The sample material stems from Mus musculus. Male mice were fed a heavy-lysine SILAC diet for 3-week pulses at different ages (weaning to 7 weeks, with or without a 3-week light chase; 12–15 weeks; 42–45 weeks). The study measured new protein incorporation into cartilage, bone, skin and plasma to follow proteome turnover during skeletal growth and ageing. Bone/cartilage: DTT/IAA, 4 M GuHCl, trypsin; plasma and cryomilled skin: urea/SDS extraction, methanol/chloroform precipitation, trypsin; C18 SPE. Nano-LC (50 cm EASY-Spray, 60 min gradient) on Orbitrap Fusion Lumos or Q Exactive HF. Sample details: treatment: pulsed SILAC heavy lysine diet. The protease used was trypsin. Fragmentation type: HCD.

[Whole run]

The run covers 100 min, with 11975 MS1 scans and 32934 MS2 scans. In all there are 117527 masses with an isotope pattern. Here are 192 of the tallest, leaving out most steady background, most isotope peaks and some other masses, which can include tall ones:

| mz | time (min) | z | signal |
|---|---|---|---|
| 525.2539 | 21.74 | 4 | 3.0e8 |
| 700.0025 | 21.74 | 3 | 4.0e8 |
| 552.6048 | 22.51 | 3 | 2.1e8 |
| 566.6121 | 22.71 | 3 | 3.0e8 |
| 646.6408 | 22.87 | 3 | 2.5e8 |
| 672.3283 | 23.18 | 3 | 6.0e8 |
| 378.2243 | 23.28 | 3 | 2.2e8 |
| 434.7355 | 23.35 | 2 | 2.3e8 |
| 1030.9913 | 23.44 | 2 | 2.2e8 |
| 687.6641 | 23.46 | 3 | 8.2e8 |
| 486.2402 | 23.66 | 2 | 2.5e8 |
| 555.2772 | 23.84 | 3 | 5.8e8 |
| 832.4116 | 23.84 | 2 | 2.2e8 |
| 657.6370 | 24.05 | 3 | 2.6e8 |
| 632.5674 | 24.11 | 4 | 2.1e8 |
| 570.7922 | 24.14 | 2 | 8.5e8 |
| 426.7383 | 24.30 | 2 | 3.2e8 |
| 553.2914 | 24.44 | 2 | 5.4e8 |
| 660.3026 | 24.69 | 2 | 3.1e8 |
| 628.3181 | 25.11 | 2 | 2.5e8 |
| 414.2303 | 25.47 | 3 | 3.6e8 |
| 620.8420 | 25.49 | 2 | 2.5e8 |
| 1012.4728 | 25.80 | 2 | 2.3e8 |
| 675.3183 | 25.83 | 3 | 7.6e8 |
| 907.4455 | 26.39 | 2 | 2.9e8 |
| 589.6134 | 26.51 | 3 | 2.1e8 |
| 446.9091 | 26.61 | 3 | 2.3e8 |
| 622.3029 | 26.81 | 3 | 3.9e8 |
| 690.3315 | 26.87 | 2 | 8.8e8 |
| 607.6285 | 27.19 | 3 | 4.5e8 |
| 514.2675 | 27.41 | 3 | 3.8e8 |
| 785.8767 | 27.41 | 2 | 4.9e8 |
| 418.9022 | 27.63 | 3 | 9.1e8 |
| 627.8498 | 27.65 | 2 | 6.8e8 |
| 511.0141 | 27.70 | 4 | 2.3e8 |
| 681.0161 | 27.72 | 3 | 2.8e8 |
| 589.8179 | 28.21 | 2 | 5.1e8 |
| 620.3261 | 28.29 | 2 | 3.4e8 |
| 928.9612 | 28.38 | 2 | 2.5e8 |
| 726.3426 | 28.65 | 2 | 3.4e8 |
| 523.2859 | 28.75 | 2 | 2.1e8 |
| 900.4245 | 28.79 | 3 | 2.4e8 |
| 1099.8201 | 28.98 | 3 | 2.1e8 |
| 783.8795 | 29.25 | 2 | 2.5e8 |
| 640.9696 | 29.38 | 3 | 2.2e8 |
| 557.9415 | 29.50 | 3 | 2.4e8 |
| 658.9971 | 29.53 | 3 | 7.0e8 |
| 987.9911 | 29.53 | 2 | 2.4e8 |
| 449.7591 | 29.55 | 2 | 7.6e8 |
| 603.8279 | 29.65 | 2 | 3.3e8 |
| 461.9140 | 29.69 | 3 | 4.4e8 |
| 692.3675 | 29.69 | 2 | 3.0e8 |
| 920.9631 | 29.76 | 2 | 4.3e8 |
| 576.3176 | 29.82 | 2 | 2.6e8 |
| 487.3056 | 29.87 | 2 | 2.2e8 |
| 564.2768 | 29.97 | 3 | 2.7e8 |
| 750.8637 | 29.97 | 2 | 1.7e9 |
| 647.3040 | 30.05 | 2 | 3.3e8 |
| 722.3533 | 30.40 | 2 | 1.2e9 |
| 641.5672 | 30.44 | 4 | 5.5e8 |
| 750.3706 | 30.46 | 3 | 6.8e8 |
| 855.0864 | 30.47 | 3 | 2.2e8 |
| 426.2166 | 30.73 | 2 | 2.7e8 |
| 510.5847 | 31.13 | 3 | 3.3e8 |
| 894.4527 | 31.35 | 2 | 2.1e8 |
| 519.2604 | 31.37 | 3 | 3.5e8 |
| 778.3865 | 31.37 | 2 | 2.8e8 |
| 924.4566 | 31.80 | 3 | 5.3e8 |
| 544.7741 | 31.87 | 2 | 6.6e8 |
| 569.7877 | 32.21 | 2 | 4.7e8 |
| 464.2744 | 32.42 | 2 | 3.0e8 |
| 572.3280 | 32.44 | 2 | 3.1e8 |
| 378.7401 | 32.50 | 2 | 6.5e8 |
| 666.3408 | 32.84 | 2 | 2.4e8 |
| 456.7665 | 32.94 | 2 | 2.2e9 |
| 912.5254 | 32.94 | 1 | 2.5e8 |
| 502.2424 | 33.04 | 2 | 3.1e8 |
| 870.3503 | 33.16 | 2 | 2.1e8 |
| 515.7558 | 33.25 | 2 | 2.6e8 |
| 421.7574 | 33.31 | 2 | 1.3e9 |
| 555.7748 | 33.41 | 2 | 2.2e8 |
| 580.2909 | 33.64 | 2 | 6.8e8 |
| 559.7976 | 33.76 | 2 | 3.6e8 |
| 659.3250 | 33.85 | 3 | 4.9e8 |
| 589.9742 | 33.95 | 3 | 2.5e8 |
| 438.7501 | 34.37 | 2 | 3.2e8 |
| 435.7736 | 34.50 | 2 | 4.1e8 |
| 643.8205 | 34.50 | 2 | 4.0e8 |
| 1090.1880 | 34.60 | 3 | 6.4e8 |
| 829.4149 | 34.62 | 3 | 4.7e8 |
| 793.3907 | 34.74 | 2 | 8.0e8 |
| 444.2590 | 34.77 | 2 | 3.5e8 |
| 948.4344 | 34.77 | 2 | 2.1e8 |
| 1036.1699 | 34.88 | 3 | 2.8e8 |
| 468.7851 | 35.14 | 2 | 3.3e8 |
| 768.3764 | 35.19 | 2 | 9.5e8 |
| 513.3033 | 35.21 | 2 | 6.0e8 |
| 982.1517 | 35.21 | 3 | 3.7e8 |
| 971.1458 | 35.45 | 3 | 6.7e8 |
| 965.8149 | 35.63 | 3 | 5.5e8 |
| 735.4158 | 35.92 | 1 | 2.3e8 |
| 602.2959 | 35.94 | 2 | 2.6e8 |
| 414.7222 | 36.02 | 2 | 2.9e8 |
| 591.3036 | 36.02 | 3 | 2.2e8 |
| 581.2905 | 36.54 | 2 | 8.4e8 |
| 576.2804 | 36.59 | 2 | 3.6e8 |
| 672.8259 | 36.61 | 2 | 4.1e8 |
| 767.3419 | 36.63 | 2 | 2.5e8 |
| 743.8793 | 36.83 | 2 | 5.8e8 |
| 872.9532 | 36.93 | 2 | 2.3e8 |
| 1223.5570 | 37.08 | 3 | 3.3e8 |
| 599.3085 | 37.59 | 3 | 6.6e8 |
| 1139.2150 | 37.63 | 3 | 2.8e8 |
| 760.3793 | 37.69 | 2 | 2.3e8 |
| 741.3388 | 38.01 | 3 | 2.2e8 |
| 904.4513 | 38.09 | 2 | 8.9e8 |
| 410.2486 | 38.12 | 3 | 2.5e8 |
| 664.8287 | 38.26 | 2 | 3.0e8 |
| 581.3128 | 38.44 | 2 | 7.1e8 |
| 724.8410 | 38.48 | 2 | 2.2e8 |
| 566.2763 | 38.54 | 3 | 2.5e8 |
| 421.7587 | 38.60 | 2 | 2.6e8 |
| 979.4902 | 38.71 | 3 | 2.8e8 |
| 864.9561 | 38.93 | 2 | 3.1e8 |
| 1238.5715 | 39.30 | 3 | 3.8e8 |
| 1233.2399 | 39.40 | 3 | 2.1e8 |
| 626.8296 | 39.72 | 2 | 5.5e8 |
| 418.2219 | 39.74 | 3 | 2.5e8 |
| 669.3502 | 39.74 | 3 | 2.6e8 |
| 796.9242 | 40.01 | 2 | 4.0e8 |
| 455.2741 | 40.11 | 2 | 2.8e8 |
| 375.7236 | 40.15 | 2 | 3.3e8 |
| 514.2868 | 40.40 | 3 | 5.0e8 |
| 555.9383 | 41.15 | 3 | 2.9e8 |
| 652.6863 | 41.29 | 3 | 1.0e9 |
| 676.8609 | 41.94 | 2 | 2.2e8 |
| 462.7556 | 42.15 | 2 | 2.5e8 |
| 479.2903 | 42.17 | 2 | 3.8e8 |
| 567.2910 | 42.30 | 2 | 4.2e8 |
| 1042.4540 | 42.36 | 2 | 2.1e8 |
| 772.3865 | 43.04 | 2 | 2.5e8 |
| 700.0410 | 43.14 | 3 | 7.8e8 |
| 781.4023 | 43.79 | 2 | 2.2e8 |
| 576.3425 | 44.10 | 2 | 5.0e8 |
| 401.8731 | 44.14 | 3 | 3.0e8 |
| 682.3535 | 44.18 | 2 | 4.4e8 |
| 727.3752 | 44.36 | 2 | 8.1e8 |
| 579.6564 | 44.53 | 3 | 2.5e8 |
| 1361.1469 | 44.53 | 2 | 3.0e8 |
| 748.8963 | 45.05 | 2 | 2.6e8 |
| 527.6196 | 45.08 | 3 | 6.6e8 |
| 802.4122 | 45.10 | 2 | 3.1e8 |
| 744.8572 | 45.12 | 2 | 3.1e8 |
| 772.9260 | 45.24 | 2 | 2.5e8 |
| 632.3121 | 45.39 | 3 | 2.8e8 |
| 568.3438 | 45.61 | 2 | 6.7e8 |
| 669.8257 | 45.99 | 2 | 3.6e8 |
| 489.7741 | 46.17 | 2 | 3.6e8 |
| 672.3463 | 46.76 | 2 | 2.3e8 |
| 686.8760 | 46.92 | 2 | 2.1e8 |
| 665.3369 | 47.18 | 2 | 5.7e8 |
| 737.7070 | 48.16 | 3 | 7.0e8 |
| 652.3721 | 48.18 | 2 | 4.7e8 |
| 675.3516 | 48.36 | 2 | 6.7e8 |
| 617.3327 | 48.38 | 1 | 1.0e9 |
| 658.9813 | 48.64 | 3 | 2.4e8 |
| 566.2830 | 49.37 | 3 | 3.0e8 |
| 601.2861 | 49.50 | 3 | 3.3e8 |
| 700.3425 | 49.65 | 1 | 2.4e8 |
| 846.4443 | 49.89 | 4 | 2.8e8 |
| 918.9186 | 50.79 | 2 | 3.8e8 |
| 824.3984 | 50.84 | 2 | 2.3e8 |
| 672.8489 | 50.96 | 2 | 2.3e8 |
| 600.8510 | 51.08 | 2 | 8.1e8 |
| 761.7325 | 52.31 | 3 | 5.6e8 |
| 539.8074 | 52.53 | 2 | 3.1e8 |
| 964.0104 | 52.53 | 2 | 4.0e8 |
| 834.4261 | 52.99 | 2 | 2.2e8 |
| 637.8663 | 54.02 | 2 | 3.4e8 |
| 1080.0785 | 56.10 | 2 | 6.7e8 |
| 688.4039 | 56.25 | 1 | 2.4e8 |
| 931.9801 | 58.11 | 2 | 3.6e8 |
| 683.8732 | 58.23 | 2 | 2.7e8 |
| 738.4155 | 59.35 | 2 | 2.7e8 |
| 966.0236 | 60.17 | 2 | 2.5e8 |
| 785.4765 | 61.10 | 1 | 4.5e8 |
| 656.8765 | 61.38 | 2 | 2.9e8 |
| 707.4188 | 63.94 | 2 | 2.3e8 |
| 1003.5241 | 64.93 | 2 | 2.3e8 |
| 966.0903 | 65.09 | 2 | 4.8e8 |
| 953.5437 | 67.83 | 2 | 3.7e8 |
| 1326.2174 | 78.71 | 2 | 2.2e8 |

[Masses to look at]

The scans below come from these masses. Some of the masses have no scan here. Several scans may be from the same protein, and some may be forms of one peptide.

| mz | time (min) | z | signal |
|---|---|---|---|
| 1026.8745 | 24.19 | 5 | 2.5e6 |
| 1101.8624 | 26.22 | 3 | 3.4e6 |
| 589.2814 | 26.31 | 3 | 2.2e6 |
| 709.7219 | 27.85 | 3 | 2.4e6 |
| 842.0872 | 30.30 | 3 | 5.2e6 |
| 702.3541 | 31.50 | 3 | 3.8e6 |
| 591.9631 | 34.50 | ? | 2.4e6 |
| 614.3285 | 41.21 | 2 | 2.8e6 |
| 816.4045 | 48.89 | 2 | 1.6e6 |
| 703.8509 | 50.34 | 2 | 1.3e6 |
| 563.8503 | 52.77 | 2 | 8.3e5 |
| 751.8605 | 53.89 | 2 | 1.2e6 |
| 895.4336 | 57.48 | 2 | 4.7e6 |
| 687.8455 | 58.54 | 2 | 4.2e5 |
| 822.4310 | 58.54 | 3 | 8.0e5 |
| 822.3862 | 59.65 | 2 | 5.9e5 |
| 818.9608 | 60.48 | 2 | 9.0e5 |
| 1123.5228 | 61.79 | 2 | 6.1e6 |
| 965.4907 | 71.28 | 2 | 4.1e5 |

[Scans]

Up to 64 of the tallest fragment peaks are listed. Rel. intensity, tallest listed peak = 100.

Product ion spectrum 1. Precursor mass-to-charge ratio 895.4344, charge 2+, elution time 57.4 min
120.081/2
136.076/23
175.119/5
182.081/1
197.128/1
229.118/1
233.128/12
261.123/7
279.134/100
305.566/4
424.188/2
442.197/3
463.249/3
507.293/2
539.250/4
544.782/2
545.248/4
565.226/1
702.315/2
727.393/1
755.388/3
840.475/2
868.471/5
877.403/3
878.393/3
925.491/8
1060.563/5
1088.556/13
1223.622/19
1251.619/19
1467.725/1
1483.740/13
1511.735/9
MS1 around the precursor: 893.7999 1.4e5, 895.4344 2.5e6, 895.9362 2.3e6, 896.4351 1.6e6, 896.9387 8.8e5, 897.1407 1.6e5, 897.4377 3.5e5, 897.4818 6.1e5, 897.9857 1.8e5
Peaks accounted for: Imm-Y (136.076), y1 (182.081), y2-H2O (261.123), y2 (279.134), y3-H2O (424.188), y3 (442.197), b8(2+) (463.249), y4 (539.250), b9(2+) (544.782), b4 (545.248), y5 (702.315), a6 (727.393), b6 (755.388), a7 (840.475), b7 (868.471), b8 (925.491), a9 (1060.563), b9 (1088.556), a10 (1223.622), b10 (1251.619), a12 (1483.740), b12 (1511.735)
Best candidate: RVC[Carbamidomethyl]EPLLGYYPYPY
Estimated probability: 99%
Source protein: Tenomodulin (Tnmd, Q9EP64)

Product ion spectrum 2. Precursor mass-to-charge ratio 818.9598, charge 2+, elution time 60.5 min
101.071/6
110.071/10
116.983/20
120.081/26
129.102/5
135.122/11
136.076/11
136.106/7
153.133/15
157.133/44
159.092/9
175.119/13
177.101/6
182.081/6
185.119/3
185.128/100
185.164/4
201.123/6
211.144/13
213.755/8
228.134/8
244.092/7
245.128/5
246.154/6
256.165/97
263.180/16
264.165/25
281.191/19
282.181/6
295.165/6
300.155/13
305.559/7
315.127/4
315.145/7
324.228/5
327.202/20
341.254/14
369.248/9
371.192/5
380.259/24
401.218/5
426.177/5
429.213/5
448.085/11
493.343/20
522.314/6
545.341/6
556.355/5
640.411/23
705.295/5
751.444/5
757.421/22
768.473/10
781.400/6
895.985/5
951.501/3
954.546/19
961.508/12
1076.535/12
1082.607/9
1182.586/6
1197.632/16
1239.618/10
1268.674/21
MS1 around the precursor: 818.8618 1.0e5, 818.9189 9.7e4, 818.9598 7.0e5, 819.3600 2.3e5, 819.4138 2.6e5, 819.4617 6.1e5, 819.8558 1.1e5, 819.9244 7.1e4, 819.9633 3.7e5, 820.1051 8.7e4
Peaks accounted for: Imm-Q (101.071), Imm-F (120.081), y1-H2O (135.122), y1-NH3 (136.106), y1 (153.133), a2 (157.133), Imm-W (159.092), b2 (185.128), int VQ (228.134), int DQ (244.092), b3 (256.165), y2-H2O (263.180), y2-NH3 (264.165), y2 (281.191), int LAD (300.155), int ADQ (315.127), int QW (315.145), int AALA (327.202), a4 (341.254), b4 (369.248), int ALAD (371.192), y3 (380.259), y4 (493.343), y5 (640.411), y6-NH3 (751.444), y6 (768.473), y7 (954.546), y8 (1082.607), y9 (1197.632), y10 (1268.674)
Best candidate: LAALADQWQFLVQK[Label:13C(6)]
Estimated probability: 99%
Source protein: Spectrin alpha chain, non-erythrocytic 1 (Sptan1, P16546)

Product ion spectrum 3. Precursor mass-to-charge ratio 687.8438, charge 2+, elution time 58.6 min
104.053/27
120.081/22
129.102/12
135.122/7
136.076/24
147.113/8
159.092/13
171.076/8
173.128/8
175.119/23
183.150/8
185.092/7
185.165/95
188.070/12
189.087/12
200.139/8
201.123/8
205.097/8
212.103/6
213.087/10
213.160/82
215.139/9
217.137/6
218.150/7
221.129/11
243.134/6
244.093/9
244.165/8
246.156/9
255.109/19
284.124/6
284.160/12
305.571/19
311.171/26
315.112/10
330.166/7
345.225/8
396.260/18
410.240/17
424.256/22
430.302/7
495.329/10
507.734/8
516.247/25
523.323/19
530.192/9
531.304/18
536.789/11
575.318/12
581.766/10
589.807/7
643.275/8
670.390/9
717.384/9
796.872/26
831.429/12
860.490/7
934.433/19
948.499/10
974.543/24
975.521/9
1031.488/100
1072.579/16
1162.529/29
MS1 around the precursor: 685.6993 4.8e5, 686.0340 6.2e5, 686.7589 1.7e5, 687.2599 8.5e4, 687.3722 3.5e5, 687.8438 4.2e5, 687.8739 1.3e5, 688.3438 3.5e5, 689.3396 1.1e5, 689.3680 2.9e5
Peaks accounted for: Imm-M (104.053), Imm-W (159.092), y1 (175.119), a2 (185.165), b2 (213.160), y2 (246.156), int PCN (315.112), y3 (345.225), y8-NH3(2+) (507.734), y8(2+) (516.247), y4 (531.304), y9(2+) (581.766), y5 (717.384), y6 (831.429), y7 (934.433), y8 (1031.488), y9 (1162.529)
Best candidate: VIMPCNWWVAR
Estimated probability: 99%
Source protein: Tenomodulin (Tnmd, Q9EP64)

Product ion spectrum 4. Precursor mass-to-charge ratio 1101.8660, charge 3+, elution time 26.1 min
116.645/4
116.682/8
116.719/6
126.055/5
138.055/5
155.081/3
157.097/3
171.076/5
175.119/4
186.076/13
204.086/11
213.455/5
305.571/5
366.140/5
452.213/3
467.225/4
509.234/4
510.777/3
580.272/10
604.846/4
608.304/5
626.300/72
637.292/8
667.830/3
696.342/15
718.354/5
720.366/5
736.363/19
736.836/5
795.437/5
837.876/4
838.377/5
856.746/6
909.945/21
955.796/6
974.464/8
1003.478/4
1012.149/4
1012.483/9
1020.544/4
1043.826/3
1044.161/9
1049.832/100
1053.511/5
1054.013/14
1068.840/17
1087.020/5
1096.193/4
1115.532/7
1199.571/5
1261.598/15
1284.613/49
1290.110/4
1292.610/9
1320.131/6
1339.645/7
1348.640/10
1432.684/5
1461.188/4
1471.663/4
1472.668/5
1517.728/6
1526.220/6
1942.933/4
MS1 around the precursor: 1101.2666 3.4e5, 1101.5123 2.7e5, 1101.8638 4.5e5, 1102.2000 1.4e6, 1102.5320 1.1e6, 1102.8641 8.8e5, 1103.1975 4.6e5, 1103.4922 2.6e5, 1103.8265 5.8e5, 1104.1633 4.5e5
Peaks accounted for: int GP (155.081), b2 (157.097), int GP[Oxidation] (171.076), y1 (175.119), int P[Oxidation]P[Oxidation]GPA (452.213), int P[Oxidation]GPAGA (467.225), int P[Oxidation]P[Oxidation]GPAG (509.234), b7 (608.304), y6 (626.300), y13(2+) (667.830), y14(2+) (696.342), b9-H2O (718.354), b9 (736.363), y18(2+) (909.945), y19(2+) (974.464), b12 (1003.478), y33(3+) (1012.149), y33(3+) M+1 (1012.483), y34(3+) (1049.832), y35(3+) (1068.840), y22(2+) (1087.020), precursor-NH3(3+) (1096.193), y23(2+) (1115.532), y25(2+) (1199.571), y27(2+) (1284.613), y28(2+) (1320.131), b30(2+) (1339.645), y29(2+) (1348.640), y31(2+) (1432.684), y32(2+) (1461.188), y33(2+) (1517.728)
Best candidate: VGP[Oxidation]P[Oxidation]GPAGAP[Oxidation]GPAGPAGEP[Oxidation]GKEGPP[Oxidation]GLRGDP[Oxidation]GSHGR
Estimated probability: 35%
Source protein: Collagen alpha-2(V) chain (Col5a2, Q3U962), if the peptide is right

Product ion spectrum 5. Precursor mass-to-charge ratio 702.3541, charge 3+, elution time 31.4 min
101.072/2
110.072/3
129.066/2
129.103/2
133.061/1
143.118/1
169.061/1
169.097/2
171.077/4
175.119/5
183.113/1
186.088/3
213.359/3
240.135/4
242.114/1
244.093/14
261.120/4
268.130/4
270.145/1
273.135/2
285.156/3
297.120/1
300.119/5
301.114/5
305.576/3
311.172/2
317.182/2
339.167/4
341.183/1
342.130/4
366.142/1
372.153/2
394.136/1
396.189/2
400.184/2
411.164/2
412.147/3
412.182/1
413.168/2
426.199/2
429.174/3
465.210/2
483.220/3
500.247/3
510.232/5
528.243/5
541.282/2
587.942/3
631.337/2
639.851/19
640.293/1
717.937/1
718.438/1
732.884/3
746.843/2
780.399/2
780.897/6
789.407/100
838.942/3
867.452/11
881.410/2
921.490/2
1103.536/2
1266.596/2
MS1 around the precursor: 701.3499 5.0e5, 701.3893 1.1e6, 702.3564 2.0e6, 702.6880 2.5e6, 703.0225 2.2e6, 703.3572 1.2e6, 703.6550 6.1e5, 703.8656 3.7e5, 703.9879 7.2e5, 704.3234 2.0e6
Peaks accounted for: a2 (101.072), b2 (129.066), int P[Oxidation]G (171.077), y1 (175.119), int QG (186.088), int P[Oxidation]GA (242.114), b3 (244.093), int GVP[Oxidation] (270.145), int QGV (285.156), int P[Oxidation]GE (300.119), int GDQ (301.114), int P[Oxidation]GAV (341.183), b4 (372.153), int DQGV (400.184), b5-H2O (411.164), b5-NH3 (412.147), int P[Oxidation]GEP[Oxidation] (413.168), b5 (429.174), a6 (500.247), b6-H2O (510.232), b6 (528.243), y13-NH3(2+) (631.337), y13(2+) (639.851), y15(2+) (732.884), y16-H2O(2+) (780.399), y16-NH3(2+) (780.897), y16(2+) (789.407), y17(2+) (838.942), y18(2+) (867.452), y9-NH3 (921.490)
Best candidate: AGDQGVP[Oxidation]GEP[Oxidation]GAVGPLGPRGER
Estimated probability: 40%
Source protein: Collagen alpha-2(V) chain (Col5a2, Q3U962), if the peptide is right

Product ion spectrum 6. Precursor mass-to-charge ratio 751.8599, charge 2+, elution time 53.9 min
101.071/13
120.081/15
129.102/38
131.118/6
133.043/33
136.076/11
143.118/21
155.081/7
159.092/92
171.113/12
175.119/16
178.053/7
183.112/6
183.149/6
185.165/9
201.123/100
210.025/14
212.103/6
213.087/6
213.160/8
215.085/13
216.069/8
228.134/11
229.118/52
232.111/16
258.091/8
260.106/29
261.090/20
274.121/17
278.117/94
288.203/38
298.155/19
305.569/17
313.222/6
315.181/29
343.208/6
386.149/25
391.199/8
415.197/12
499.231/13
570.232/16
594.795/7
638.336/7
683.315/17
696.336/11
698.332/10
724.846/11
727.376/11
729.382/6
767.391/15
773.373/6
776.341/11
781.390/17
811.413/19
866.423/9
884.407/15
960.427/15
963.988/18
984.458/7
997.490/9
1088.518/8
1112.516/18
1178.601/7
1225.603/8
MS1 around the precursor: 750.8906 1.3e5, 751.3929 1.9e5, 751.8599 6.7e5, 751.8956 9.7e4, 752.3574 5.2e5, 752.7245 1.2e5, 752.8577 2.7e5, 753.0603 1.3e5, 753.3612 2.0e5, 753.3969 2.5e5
Peaks accounted for: Imm-Q (101.071), Imm-C(cam) (133.043), Imm-W (159.092), a2 (201.123), b2 (229.118), y2-H2O (260.106), y2 (278.117), int PC[Carbamidomethyl]Q (386.149), y3 (391.199), b3 (415.197), int PC[Carbamidomethyl]QI (499.231), int PSPC[Carbamidomethyl]Q (570.232), int PSPC[Carbamidomethyl]QI (683.315), b6 (727.376), y6 (776.341), y8 (960.427), b8 (984.458), y9 (1088.518), b9 (1112.516), b10 (1225.603)
Best candidate: DIWKPSPC[Carbamidomethyl]QIC[Carbamidomethyl]V
Estimated probability: 99%
Source protein: Collagen alpha-2(V) chain (Col5a2, Q3U962)

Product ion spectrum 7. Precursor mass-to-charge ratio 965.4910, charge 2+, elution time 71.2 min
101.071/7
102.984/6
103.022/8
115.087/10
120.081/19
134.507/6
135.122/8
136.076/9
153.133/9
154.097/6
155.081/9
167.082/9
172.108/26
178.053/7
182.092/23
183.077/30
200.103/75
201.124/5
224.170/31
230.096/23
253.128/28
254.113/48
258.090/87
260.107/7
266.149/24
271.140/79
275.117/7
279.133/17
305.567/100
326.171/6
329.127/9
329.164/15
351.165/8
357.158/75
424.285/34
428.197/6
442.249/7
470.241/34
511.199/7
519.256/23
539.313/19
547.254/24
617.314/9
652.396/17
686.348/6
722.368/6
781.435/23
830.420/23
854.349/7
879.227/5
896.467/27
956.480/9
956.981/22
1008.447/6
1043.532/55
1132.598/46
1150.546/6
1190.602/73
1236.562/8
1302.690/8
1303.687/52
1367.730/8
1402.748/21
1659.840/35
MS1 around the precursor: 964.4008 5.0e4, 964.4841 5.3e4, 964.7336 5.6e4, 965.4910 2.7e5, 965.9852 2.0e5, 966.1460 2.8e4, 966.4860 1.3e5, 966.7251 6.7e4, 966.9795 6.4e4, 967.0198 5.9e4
Peaks accounted for: a1 (101.071), Imm-F (120.081), y1-H2O (135.122), y1 (153.133), a2 (172.108), b2-H2O (182.092), b2-NH3 (183.077), b2 (200.103), int SI (201.124), y2 (224.170), int PC[Carbamidomethyl]-CO (230.096), b3-H2O (253.128), b3-NH3 (254.113), int PC[Carbamidomethyl] (258.090), int C[Carbamidomethyl]V (260.107), b3 (271.140), int APC[Carbamidomethyl] (329.127), b4-NH3 (351.165), int PC[Carbamidomethyl]V (357.158), y4 (424.285), int APC[Carbamidomethyl]V (428.197), int PC[Carbamidomethyl]VL (470.241), b5-NH3 (511.199), y5 (539.313), int PC[Carbamidomethyl]VLF (617.314), y6 (652.396), b7-H2O (722.368), y7 (781.435), y14(2+) (830.420), y8 (896.467), precursor-H2O(2+) (956.480), precursor-NH3(2+) (956.981), y9 (1043.532), y10 (1190.602), y11 (1303.687), y12 (1402.748), y14 (1659.840)
Best candidate: QAAPC[Carbamidomethyl]VLFFDELDSIAK[Label:13C(6)]
Estimated probability: 99%
Source protein: Transitional endoplasmic reticulum ATPase (Vcp, Q01853)

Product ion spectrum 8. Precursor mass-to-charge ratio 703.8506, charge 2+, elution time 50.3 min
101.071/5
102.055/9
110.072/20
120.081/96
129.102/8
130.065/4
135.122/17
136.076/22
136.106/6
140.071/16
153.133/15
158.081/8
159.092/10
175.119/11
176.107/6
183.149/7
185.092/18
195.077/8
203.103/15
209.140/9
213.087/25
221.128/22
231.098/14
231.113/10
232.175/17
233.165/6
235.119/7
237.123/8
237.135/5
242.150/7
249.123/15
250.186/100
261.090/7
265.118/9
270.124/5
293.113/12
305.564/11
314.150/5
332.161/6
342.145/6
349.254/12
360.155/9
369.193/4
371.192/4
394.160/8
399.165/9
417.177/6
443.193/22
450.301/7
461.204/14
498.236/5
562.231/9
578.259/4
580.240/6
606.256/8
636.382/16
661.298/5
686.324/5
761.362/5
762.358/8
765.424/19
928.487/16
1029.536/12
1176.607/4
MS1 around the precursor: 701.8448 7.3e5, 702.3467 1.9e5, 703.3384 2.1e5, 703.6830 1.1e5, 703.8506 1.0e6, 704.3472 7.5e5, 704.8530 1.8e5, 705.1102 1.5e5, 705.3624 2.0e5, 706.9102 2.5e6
Peaks accounted for: a1 (102.055), Imm-F (120.081), y1-H2O (135.122), Imm-Y (136.076), y1-NH3 (136.106), y1 (153.133), Imm-W (159.092), a2 (203.103), b2-H2O (213.087), int TF-CO (221.128), b2 (231.098), int TF-H2O (231.113), y2-H2O (232.175), int TY-CO (237.123), int TF (249.123), y2 (250.186), int TY (265.118), int YE (293.113), y3 (349.254), b3-H2O (360.155), int TYE (394.160), int EWT-H2O (399.165), int EWT (417.177), y4 (450.301), b4-H2O (461.204), int TYEW (580.240), y5 (636.382), y6 (765.424), y7 (928.487), y8 (1029.536), y9 (1176.607)
Best candidate: ETFTYEWTVPK[Label:13C(6)]
Estimated probability: 99%
Source protein: Ceruloplasmin (Cp, Q61147)

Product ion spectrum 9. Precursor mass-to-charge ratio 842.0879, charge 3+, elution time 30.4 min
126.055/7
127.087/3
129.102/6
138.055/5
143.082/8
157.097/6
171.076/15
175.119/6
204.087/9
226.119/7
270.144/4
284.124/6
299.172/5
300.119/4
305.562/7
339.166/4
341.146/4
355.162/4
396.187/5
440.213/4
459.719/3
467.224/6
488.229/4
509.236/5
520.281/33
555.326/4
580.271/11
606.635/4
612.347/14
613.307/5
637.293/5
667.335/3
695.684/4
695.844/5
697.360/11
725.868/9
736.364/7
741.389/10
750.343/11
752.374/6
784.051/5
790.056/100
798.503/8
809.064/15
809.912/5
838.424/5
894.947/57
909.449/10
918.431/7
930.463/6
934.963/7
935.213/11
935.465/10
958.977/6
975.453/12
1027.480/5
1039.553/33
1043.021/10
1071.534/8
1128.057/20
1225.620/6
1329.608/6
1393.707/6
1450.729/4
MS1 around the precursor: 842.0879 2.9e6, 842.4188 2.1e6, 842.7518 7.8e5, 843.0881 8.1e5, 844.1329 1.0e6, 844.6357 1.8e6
Peaks accounted for: a2 (129.102), int GP[Oxidation]-CO (143.082), b2 (157.097), int GP[Oxidation] (171.076), y1 (175.119), int GPA (226.119), b3 (270.144), int GP[Oxidation]P[Oxidation] (284.124), int P[Oxidation]GK (299.172), int GEP[Oxidation] (300.119), int P[Oxidation]GPA (339.166), int GP[Oxidation]P[Oxidation]G (341.146), int PAGE (355.162), int P[Oxidation]GPAG (396.187), b5 (440.213), int P[Oxidation]GPAGA (467.224), int P[Oxidation]P[Oxidation]GPAG (509.236), y10(2+) (520.281), y5 (555.326), y6 (612.347), y12(2+) (613.307), y14(2+) (697.360), y15(2+) (725.868), b9 (736.364), y7 (741.389), y16-H2O(2+) (752.374), y26(3+) (790.056), y27(3+) (809.064), y17(2+) (809.912), y18(2+) (838.424), y19(2+) (894.947), y20(2+) (930.463), y21(2+) (958.977), y10 (1039.553), y23(2+) (1043.021), y24(2+) (1071.534), y25(2+) (1128.057), y12 (1225.620), y14 (1393.707), y15 (1450.729)
Best candidate: VGP[Oxidation]P[Oxidation]GPAGAP[Oxidation]GPAGPAGEP[Oxidation]GKEGPP[Oxidation]GLR
Estimated probability: 70%
Source protein: Collagen alpha-2(V) chain (Col5a2, Q3U962), if the peptide is right

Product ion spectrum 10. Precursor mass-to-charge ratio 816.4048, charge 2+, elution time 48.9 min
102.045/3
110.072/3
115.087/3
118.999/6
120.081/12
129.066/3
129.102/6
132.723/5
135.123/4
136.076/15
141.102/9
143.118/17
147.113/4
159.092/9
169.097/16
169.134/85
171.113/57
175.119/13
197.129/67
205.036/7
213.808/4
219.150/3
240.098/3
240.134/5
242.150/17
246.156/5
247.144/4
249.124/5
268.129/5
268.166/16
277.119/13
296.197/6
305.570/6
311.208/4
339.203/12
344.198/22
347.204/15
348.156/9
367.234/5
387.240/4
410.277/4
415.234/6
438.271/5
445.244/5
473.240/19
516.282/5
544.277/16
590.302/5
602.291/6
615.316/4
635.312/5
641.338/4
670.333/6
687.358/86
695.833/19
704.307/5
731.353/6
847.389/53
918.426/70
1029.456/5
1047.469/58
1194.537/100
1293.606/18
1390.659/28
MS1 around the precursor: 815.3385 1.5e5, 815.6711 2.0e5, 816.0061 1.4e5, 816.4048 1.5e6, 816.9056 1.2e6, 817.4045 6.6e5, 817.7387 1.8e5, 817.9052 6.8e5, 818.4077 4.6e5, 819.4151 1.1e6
Peaks accounted for: Imm-F (120.081), int AP-CO (141.102), a2 (143.118), Imm-W (159.092), int AP (169.097), int PV-CO (169.134), b2 (171.113), y1 (175.119), int PV (197.129), int VF-CO (219.150), int AAP (240.134), b3 (242.150), y2 (246.156), int VF (247.144), int FE-CO (249.124), int APV (268.166), int FE (277.119), a4 (311.208), b4 (339.203), int PVF (344.198), y3 (347.204), int FEA (348.156), a5 (410.277), int APVF (415.234), b5 (438.271), int PVFE (473.240), int PVFEA (544.277), y5 (590.302), y6-NH3 (670.333), y6 (687.358), y12(2+) (695.833), int PVFEAC[Carbamidomethyl] (704.307), y13(2+) (731.353), y7 (847.389), y8 (918.426), y9-H2O (1029.456), y9 (1047.469), y10 (1194.537), y11 (1293.606), y12 (1390.659)
Best candidate: VAAPVFEAC[Carbamidomethyl]PGWTAR
Estimated probability: 99%
Source protein: Chondroadherin-like protein (Chadl, E9Q7T7)

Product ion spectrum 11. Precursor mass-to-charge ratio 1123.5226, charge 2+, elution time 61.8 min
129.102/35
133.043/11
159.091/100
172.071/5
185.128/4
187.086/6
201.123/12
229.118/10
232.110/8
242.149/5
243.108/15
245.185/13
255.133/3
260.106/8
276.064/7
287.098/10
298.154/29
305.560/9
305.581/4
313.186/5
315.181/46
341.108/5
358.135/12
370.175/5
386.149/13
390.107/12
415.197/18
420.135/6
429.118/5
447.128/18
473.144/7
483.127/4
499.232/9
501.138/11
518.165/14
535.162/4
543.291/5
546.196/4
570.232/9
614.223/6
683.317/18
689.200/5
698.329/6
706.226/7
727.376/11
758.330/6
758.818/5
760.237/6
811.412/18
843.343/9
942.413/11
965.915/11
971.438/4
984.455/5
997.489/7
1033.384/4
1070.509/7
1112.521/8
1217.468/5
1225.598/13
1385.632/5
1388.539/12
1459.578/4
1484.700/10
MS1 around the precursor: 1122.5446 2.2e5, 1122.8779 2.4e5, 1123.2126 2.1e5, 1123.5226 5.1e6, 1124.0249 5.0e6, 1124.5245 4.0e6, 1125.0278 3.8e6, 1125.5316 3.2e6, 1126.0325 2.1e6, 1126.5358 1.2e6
Against scan 6, the neutral mass is about 743.33 Da heavier. Shared peaks include scan 6's b2, b3, b6, b8, b9 and b10.
Peaks accounted for: Imm-C(cam) (133.043), Imm-W (159.091), a2 (201.123), b2 (229.118), int GAI (242.149), int NGA (243.108), y2 (245.185), int DNG (287.098), int KPS (313.186), int DNGA (358.135), int PC[Carbamidomethyl]Q (386.149), int C[Carbamidomethyl]DN (390.107), b3 (415.197), int C[Carbamidomethyl]VC[Carbamidomethyl] (420.135), int C[Carbamidomethyl]DNG (447.128), int PC[Carbamidomethyl]QI (499.232), int C[Carbamidomethyl]VC[Carbamidomethyl]D (535.162), b4 (543.291), int PSPC[Carbamidomethyl]Q (570.232), int PSPC[Carbamidomethyl]QI (683.317), b6 (727.376), int PC[Carbamidomethyl]QIC[Carbamidomethyl]V (758.330), b16(2+) (965.915), b8 (984.455), b9 (1112.521), b10 (1225.598), b11 (1385.632), b12 (1484.700)
Best candidate: DIWKPSPC[Carbamidomethyl]QIC[Carbamidomethyl]VC[Carbamidomethyl]DNGAIL
Estimated probability: 99%
Source protein: Collagen alpha-2(V) chain (Col5a2, Q3U962)

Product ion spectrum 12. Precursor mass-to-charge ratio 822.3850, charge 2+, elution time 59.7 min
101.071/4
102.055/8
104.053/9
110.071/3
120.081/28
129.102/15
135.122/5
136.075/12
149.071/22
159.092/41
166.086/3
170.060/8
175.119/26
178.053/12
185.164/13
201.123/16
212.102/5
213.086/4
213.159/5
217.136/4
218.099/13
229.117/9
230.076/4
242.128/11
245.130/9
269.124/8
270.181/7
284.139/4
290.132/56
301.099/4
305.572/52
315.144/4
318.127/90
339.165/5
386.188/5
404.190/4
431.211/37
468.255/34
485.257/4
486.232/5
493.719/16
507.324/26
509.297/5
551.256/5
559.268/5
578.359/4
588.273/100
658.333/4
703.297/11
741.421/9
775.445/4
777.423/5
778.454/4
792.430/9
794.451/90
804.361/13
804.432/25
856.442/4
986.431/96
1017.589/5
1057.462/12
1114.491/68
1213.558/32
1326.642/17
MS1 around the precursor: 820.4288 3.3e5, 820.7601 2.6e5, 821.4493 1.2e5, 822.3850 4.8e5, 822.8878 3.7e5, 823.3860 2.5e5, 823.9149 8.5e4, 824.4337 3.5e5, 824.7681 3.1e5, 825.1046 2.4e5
Peaks accounted for: Imm-M (104.053), Imm-W (159.092), y1 (175.119), int LV-CO (185.164), int LV (213.159), int ML-CO (217.136), int ML (245.130), int LVG (270.181), int PW (284.139), a2 (290.132), b2 (318.127), b3 (431.211), y9(2+) (493.719), y6 (588.273), b6 (658.333), y7 (703.297), y9 (986.431), y10 (1057.462), y11 (1114.491), y12 (1213.558), y13 (1326.642)
Best candidate: WMLVGAPWDGPSGDR
Estimated probability: 99%
Source protein: Integrin, alpha 10 (Itga10, E9Q6R1)

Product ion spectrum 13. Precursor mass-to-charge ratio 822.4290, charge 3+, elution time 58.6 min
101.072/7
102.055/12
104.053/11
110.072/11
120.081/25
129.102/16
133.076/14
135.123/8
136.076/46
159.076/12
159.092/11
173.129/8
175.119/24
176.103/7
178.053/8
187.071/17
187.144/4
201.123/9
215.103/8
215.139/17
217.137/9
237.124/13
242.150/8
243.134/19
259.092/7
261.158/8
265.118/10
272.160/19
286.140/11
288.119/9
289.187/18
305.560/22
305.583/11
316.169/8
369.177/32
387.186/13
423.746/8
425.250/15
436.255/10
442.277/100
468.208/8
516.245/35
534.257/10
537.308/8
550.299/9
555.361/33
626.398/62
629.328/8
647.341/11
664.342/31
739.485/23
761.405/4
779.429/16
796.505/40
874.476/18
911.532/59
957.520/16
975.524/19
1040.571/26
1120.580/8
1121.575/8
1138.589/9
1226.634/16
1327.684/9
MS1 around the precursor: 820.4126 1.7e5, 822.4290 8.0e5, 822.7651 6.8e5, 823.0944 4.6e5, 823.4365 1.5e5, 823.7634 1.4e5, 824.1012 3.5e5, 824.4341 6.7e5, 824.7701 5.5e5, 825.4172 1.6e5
Peaks accounted for: Imm-E (102.055), Imm-H (110.072), Imm-Y (136.076), int TG (159.076), y1 (175.119), int GE (187.071), a2 (215.139), int TY-CO (237.124), int GLA (242.150), b2 (243.134), int EE (259.092), int TY (265.118), int DGL (286.140), int TGE (288.119), y4-NH3 (425.250), y4 (442.277), b5 (550.299), y5 (555.361), y6 (626.398), b6 (664.342), y7 (739.485), y8 (796.505), b8 (874.476), y9 (911.532), b9-H2O (957.520), b9 (975.524), y10 (1040.571), b10-H2O (1120.580), b10-H2O M+1 (1121.575), b10 (1138.589), y12 (1226.634), y13 (1327.684)
Best candidate: LELGHNPLTYTGEEDGLALPGLR
Estimated probability: 99%
Source protein: Chondroadherin-like protein (Chadl, E9Q7T7)

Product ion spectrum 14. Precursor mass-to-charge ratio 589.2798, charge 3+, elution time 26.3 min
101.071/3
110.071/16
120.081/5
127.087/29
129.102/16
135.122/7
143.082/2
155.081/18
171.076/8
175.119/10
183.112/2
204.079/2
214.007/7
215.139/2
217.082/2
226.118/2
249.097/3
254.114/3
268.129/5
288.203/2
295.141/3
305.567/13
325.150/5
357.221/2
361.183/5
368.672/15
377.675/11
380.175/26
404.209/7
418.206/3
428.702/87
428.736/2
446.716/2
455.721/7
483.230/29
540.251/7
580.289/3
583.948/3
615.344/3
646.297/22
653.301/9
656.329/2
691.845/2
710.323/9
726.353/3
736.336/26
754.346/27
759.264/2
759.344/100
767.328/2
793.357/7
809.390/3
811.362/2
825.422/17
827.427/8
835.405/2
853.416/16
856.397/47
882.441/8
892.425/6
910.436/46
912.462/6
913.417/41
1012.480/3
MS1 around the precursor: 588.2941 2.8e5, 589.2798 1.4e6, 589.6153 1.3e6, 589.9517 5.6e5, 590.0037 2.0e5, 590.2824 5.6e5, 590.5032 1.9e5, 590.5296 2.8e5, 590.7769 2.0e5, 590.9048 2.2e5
Peaks accounted for: a2 (127.087), int P[Oxidation]G-CO (143.082), b2 (155.081), int P[Oxidation]G (171.076), y1 (175.119), int GPP[Oxidation] (268.129), y5(2+) (295.141), int GPP[Oxidation]G (325.150), y3 (361.183), b8-H2O(2+) (368.672), b8(2+) (377.675), y7(2+) (380.175), b9-H2O(2+) (418.206), y8(2+) (428.702), b10-H2O(2+) (446.716), b10(2+) (455.721), b5 (483.230), y6 (646.297), b7 (653.301), a8 (726.353), b8-H2O (736.336), b8 (754.346), y7 (759.344), a9 (825.422), b9-H2O (835.405), b9 (853.416), y8 (856.397), a10 (882.441), b10-H2O (892.425), b10 (910.436), y9 (913.417), y10 (1012.480)
Best candidate: GPRGDP[Oxidation]GTVGPP[Oxidation]GPMGER
Estimated probability: 70%
Source protein: Collagen alpha-2(V) chain (Col5a2, Q3U962), if the peptide is right

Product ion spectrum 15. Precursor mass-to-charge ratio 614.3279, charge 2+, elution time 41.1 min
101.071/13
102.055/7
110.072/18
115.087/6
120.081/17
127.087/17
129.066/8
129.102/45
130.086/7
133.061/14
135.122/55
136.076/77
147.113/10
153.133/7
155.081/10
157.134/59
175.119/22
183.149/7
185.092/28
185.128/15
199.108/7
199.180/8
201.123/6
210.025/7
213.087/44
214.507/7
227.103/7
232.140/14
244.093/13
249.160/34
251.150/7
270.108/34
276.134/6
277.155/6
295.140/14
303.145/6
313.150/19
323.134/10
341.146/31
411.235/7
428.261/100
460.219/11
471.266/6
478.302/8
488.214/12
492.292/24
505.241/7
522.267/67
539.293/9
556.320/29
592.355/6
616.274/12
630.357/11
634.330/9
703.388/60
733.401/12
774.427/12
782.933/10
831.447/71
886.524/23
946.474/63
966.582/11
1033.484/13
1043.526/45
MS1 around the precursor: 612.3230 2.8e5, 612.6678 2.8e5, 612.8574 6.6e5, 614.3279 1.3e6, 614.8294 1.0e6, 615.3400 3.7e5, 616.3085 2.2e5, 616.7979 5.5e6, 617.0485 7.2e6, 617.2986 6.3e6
Peaks accounted for: Imm-Q (101.071), Imm-F (120.081), int GA (129.066), a2 (157.134), y1 (175.119), int PD-CO (185.092), b2 (185.128), int PD (213.087), y2 (232.140), int DGA (244.093), int PDG (270.108), int FQ (276.134), int PDGA (341.146), y4-NH3 (411.235), y4 (428.261), int PDGAF (488.214), y10(2+) (522.267), y5-NH3 (539.293), y5 (556.320), int PDGAFQ (616.274), y6 (703.388), y7 (774.427), y8 (831.447), y9 (946.474), y10 (1043.526)
Best candidate: ALPDGAFQPVGR
Estimated probability: 99%
Source protein: Chondroadherin-like protein (Chadl, E9Q7T7)

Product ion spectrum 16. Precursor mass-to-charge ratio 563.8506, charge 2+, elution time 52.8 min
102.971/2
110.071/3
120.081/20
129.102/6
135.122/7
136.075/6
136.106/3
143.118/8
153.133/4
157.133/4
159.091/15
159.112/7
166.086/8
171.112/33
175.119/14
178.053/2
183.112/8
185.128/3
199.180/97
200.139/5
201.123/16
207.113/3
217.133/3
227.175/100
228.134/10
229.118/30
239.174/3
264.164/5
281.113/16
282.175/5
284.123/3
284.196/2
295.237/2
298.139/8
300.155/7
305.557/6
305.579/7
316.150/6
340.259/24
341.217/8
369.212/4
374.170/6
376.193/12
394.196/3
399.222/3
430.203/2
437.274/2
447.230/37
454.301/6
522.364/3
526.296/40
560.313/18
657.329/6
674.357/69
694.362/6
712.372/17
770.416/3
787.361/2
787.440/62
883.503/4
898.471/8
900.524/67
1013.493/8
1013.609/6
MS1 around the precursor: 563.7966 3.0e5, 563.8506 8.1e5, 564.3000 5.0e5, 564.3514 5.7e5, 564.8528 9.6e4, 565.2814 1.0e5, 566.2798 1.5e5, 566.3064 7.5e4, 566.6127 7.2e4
Peaks accounted for: int LA-CO (157.133), y1 (175.119), int LA (185.128), a2 (199.180), int LN-CO (200.139), b2 (227.175), int LN (228.134), b3 (340.259), int LLN (341.217), y3 (376.193), y4-NH3 (430.203), y4 (447.230), int LLLN (454.301), y5 (560.313), y6-NH3 (657.329), y6 (674.357), y7-NH3 (770.416), y7 (787.440), y8-NH3 (883.503), y8 (900.524), y9 (1013.609)
Best candidate: LLLLNLASNR
Estimated probability: 99%
Source protein: Chondroadherin-like protein (Chadl, E9Q7T7)

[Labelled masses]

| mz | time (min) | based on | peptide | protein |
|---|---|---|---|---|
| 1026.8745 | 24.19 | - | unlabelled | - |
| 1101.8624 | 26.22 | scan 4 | VGP[Oxidation]P[Oxidation]GPAGAP[Oxidation]GPAGPAGEP[Oxidation]GKEGPP[Oxidation]GLRGDP[Oxidation]GSHGR (only a guess) | Col5a2, if the peptide is right |
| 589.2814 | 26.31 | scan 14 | GPRGDP[Oxidation]GTVGPP[Oxidation]GPMGER (uncertain) | Col5a2, if the peptide is right |
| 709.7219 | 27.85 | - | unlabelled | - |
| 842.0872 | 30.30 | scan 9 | VGP[Oxidation]P[Oxidation]GPAGAP[Oxidation]GPAGPAGEP[Oxidation]GKEGPP[Oxidation]GLR (uncertain) | Col5a2, if the peptide is right |
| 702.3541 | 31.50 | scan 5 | AGDQGVP[Oxidation]GEP[Oxidation]GAVGPLGPRGER (only a guess) | Col5a2, if the peptide is right |
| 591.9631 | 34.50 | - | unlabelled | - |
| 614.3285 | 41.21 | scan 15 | ALPDGAFQPVGR | Chadl |
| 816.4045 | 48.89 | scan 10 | VAAPVFEAC[Carbamidomethyl]PGWTAR | Chadl |
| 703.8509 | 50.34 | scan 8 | ETFTYEWTVPK[Label:13C(6)] | Cp |
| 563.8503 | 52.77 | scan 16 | LLLLNLASNR | Chadl |
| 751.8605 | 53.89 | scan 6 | DIWKPSPC[Carbamidomethyl]QIC[Carbamidomethyl]V | Col5a2 |
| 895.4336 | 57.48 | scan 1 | RVC[Carbamidomethyl]EPLLGYYPYPY | Tnmd |
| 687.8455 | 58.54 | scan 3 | VIMPCNWWVAR | Tnmd |
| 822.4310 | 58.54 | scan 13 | LELGHNPLTYTGEEDGLALPGLR | Chadl |
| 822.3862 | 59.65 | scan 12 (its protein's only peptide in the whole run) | WMLVGAPWDGPSGDR | Itga10 (rests on one peptide) |
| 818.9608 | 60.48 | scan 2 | LAALADQWQFLVQK[Label:13C(6)] | Sptan1 |
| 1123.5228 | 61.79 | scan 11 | DIWKPSPC[Carbamidomethyl]QIC[Carbamidomethyl]VC[Carbamidomethyl]DNGAIL | Col5a2 |
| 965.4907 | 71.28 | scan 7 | QAAPC[Carbamidomethyl]VLFFDELDSIAK[Label:13C(6)] | Vcp |

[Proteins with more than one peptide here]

- Scans 1 and 3: 2 peptides of Tenomodulin (Tnmd, Q9EP64). These scans cover residues 278-291 and 302-312 of its 317 residues.
- Scans 6 and 11: 2 peptides of Collagen alpha-2(V) chain (Col5a2, Q3U962). These scans cover residues 51-69 of its 1497 residues. Scans 4, 5, 9 and 14 may belong here too.
- Scans 10, 13, 15 and 16: 4 peptides of Chondroadherin-like protein (Chadl, E9Q7T7). These scans cover residues 111-120, 234-256, 606-617 and 713-727 of its 748 residues.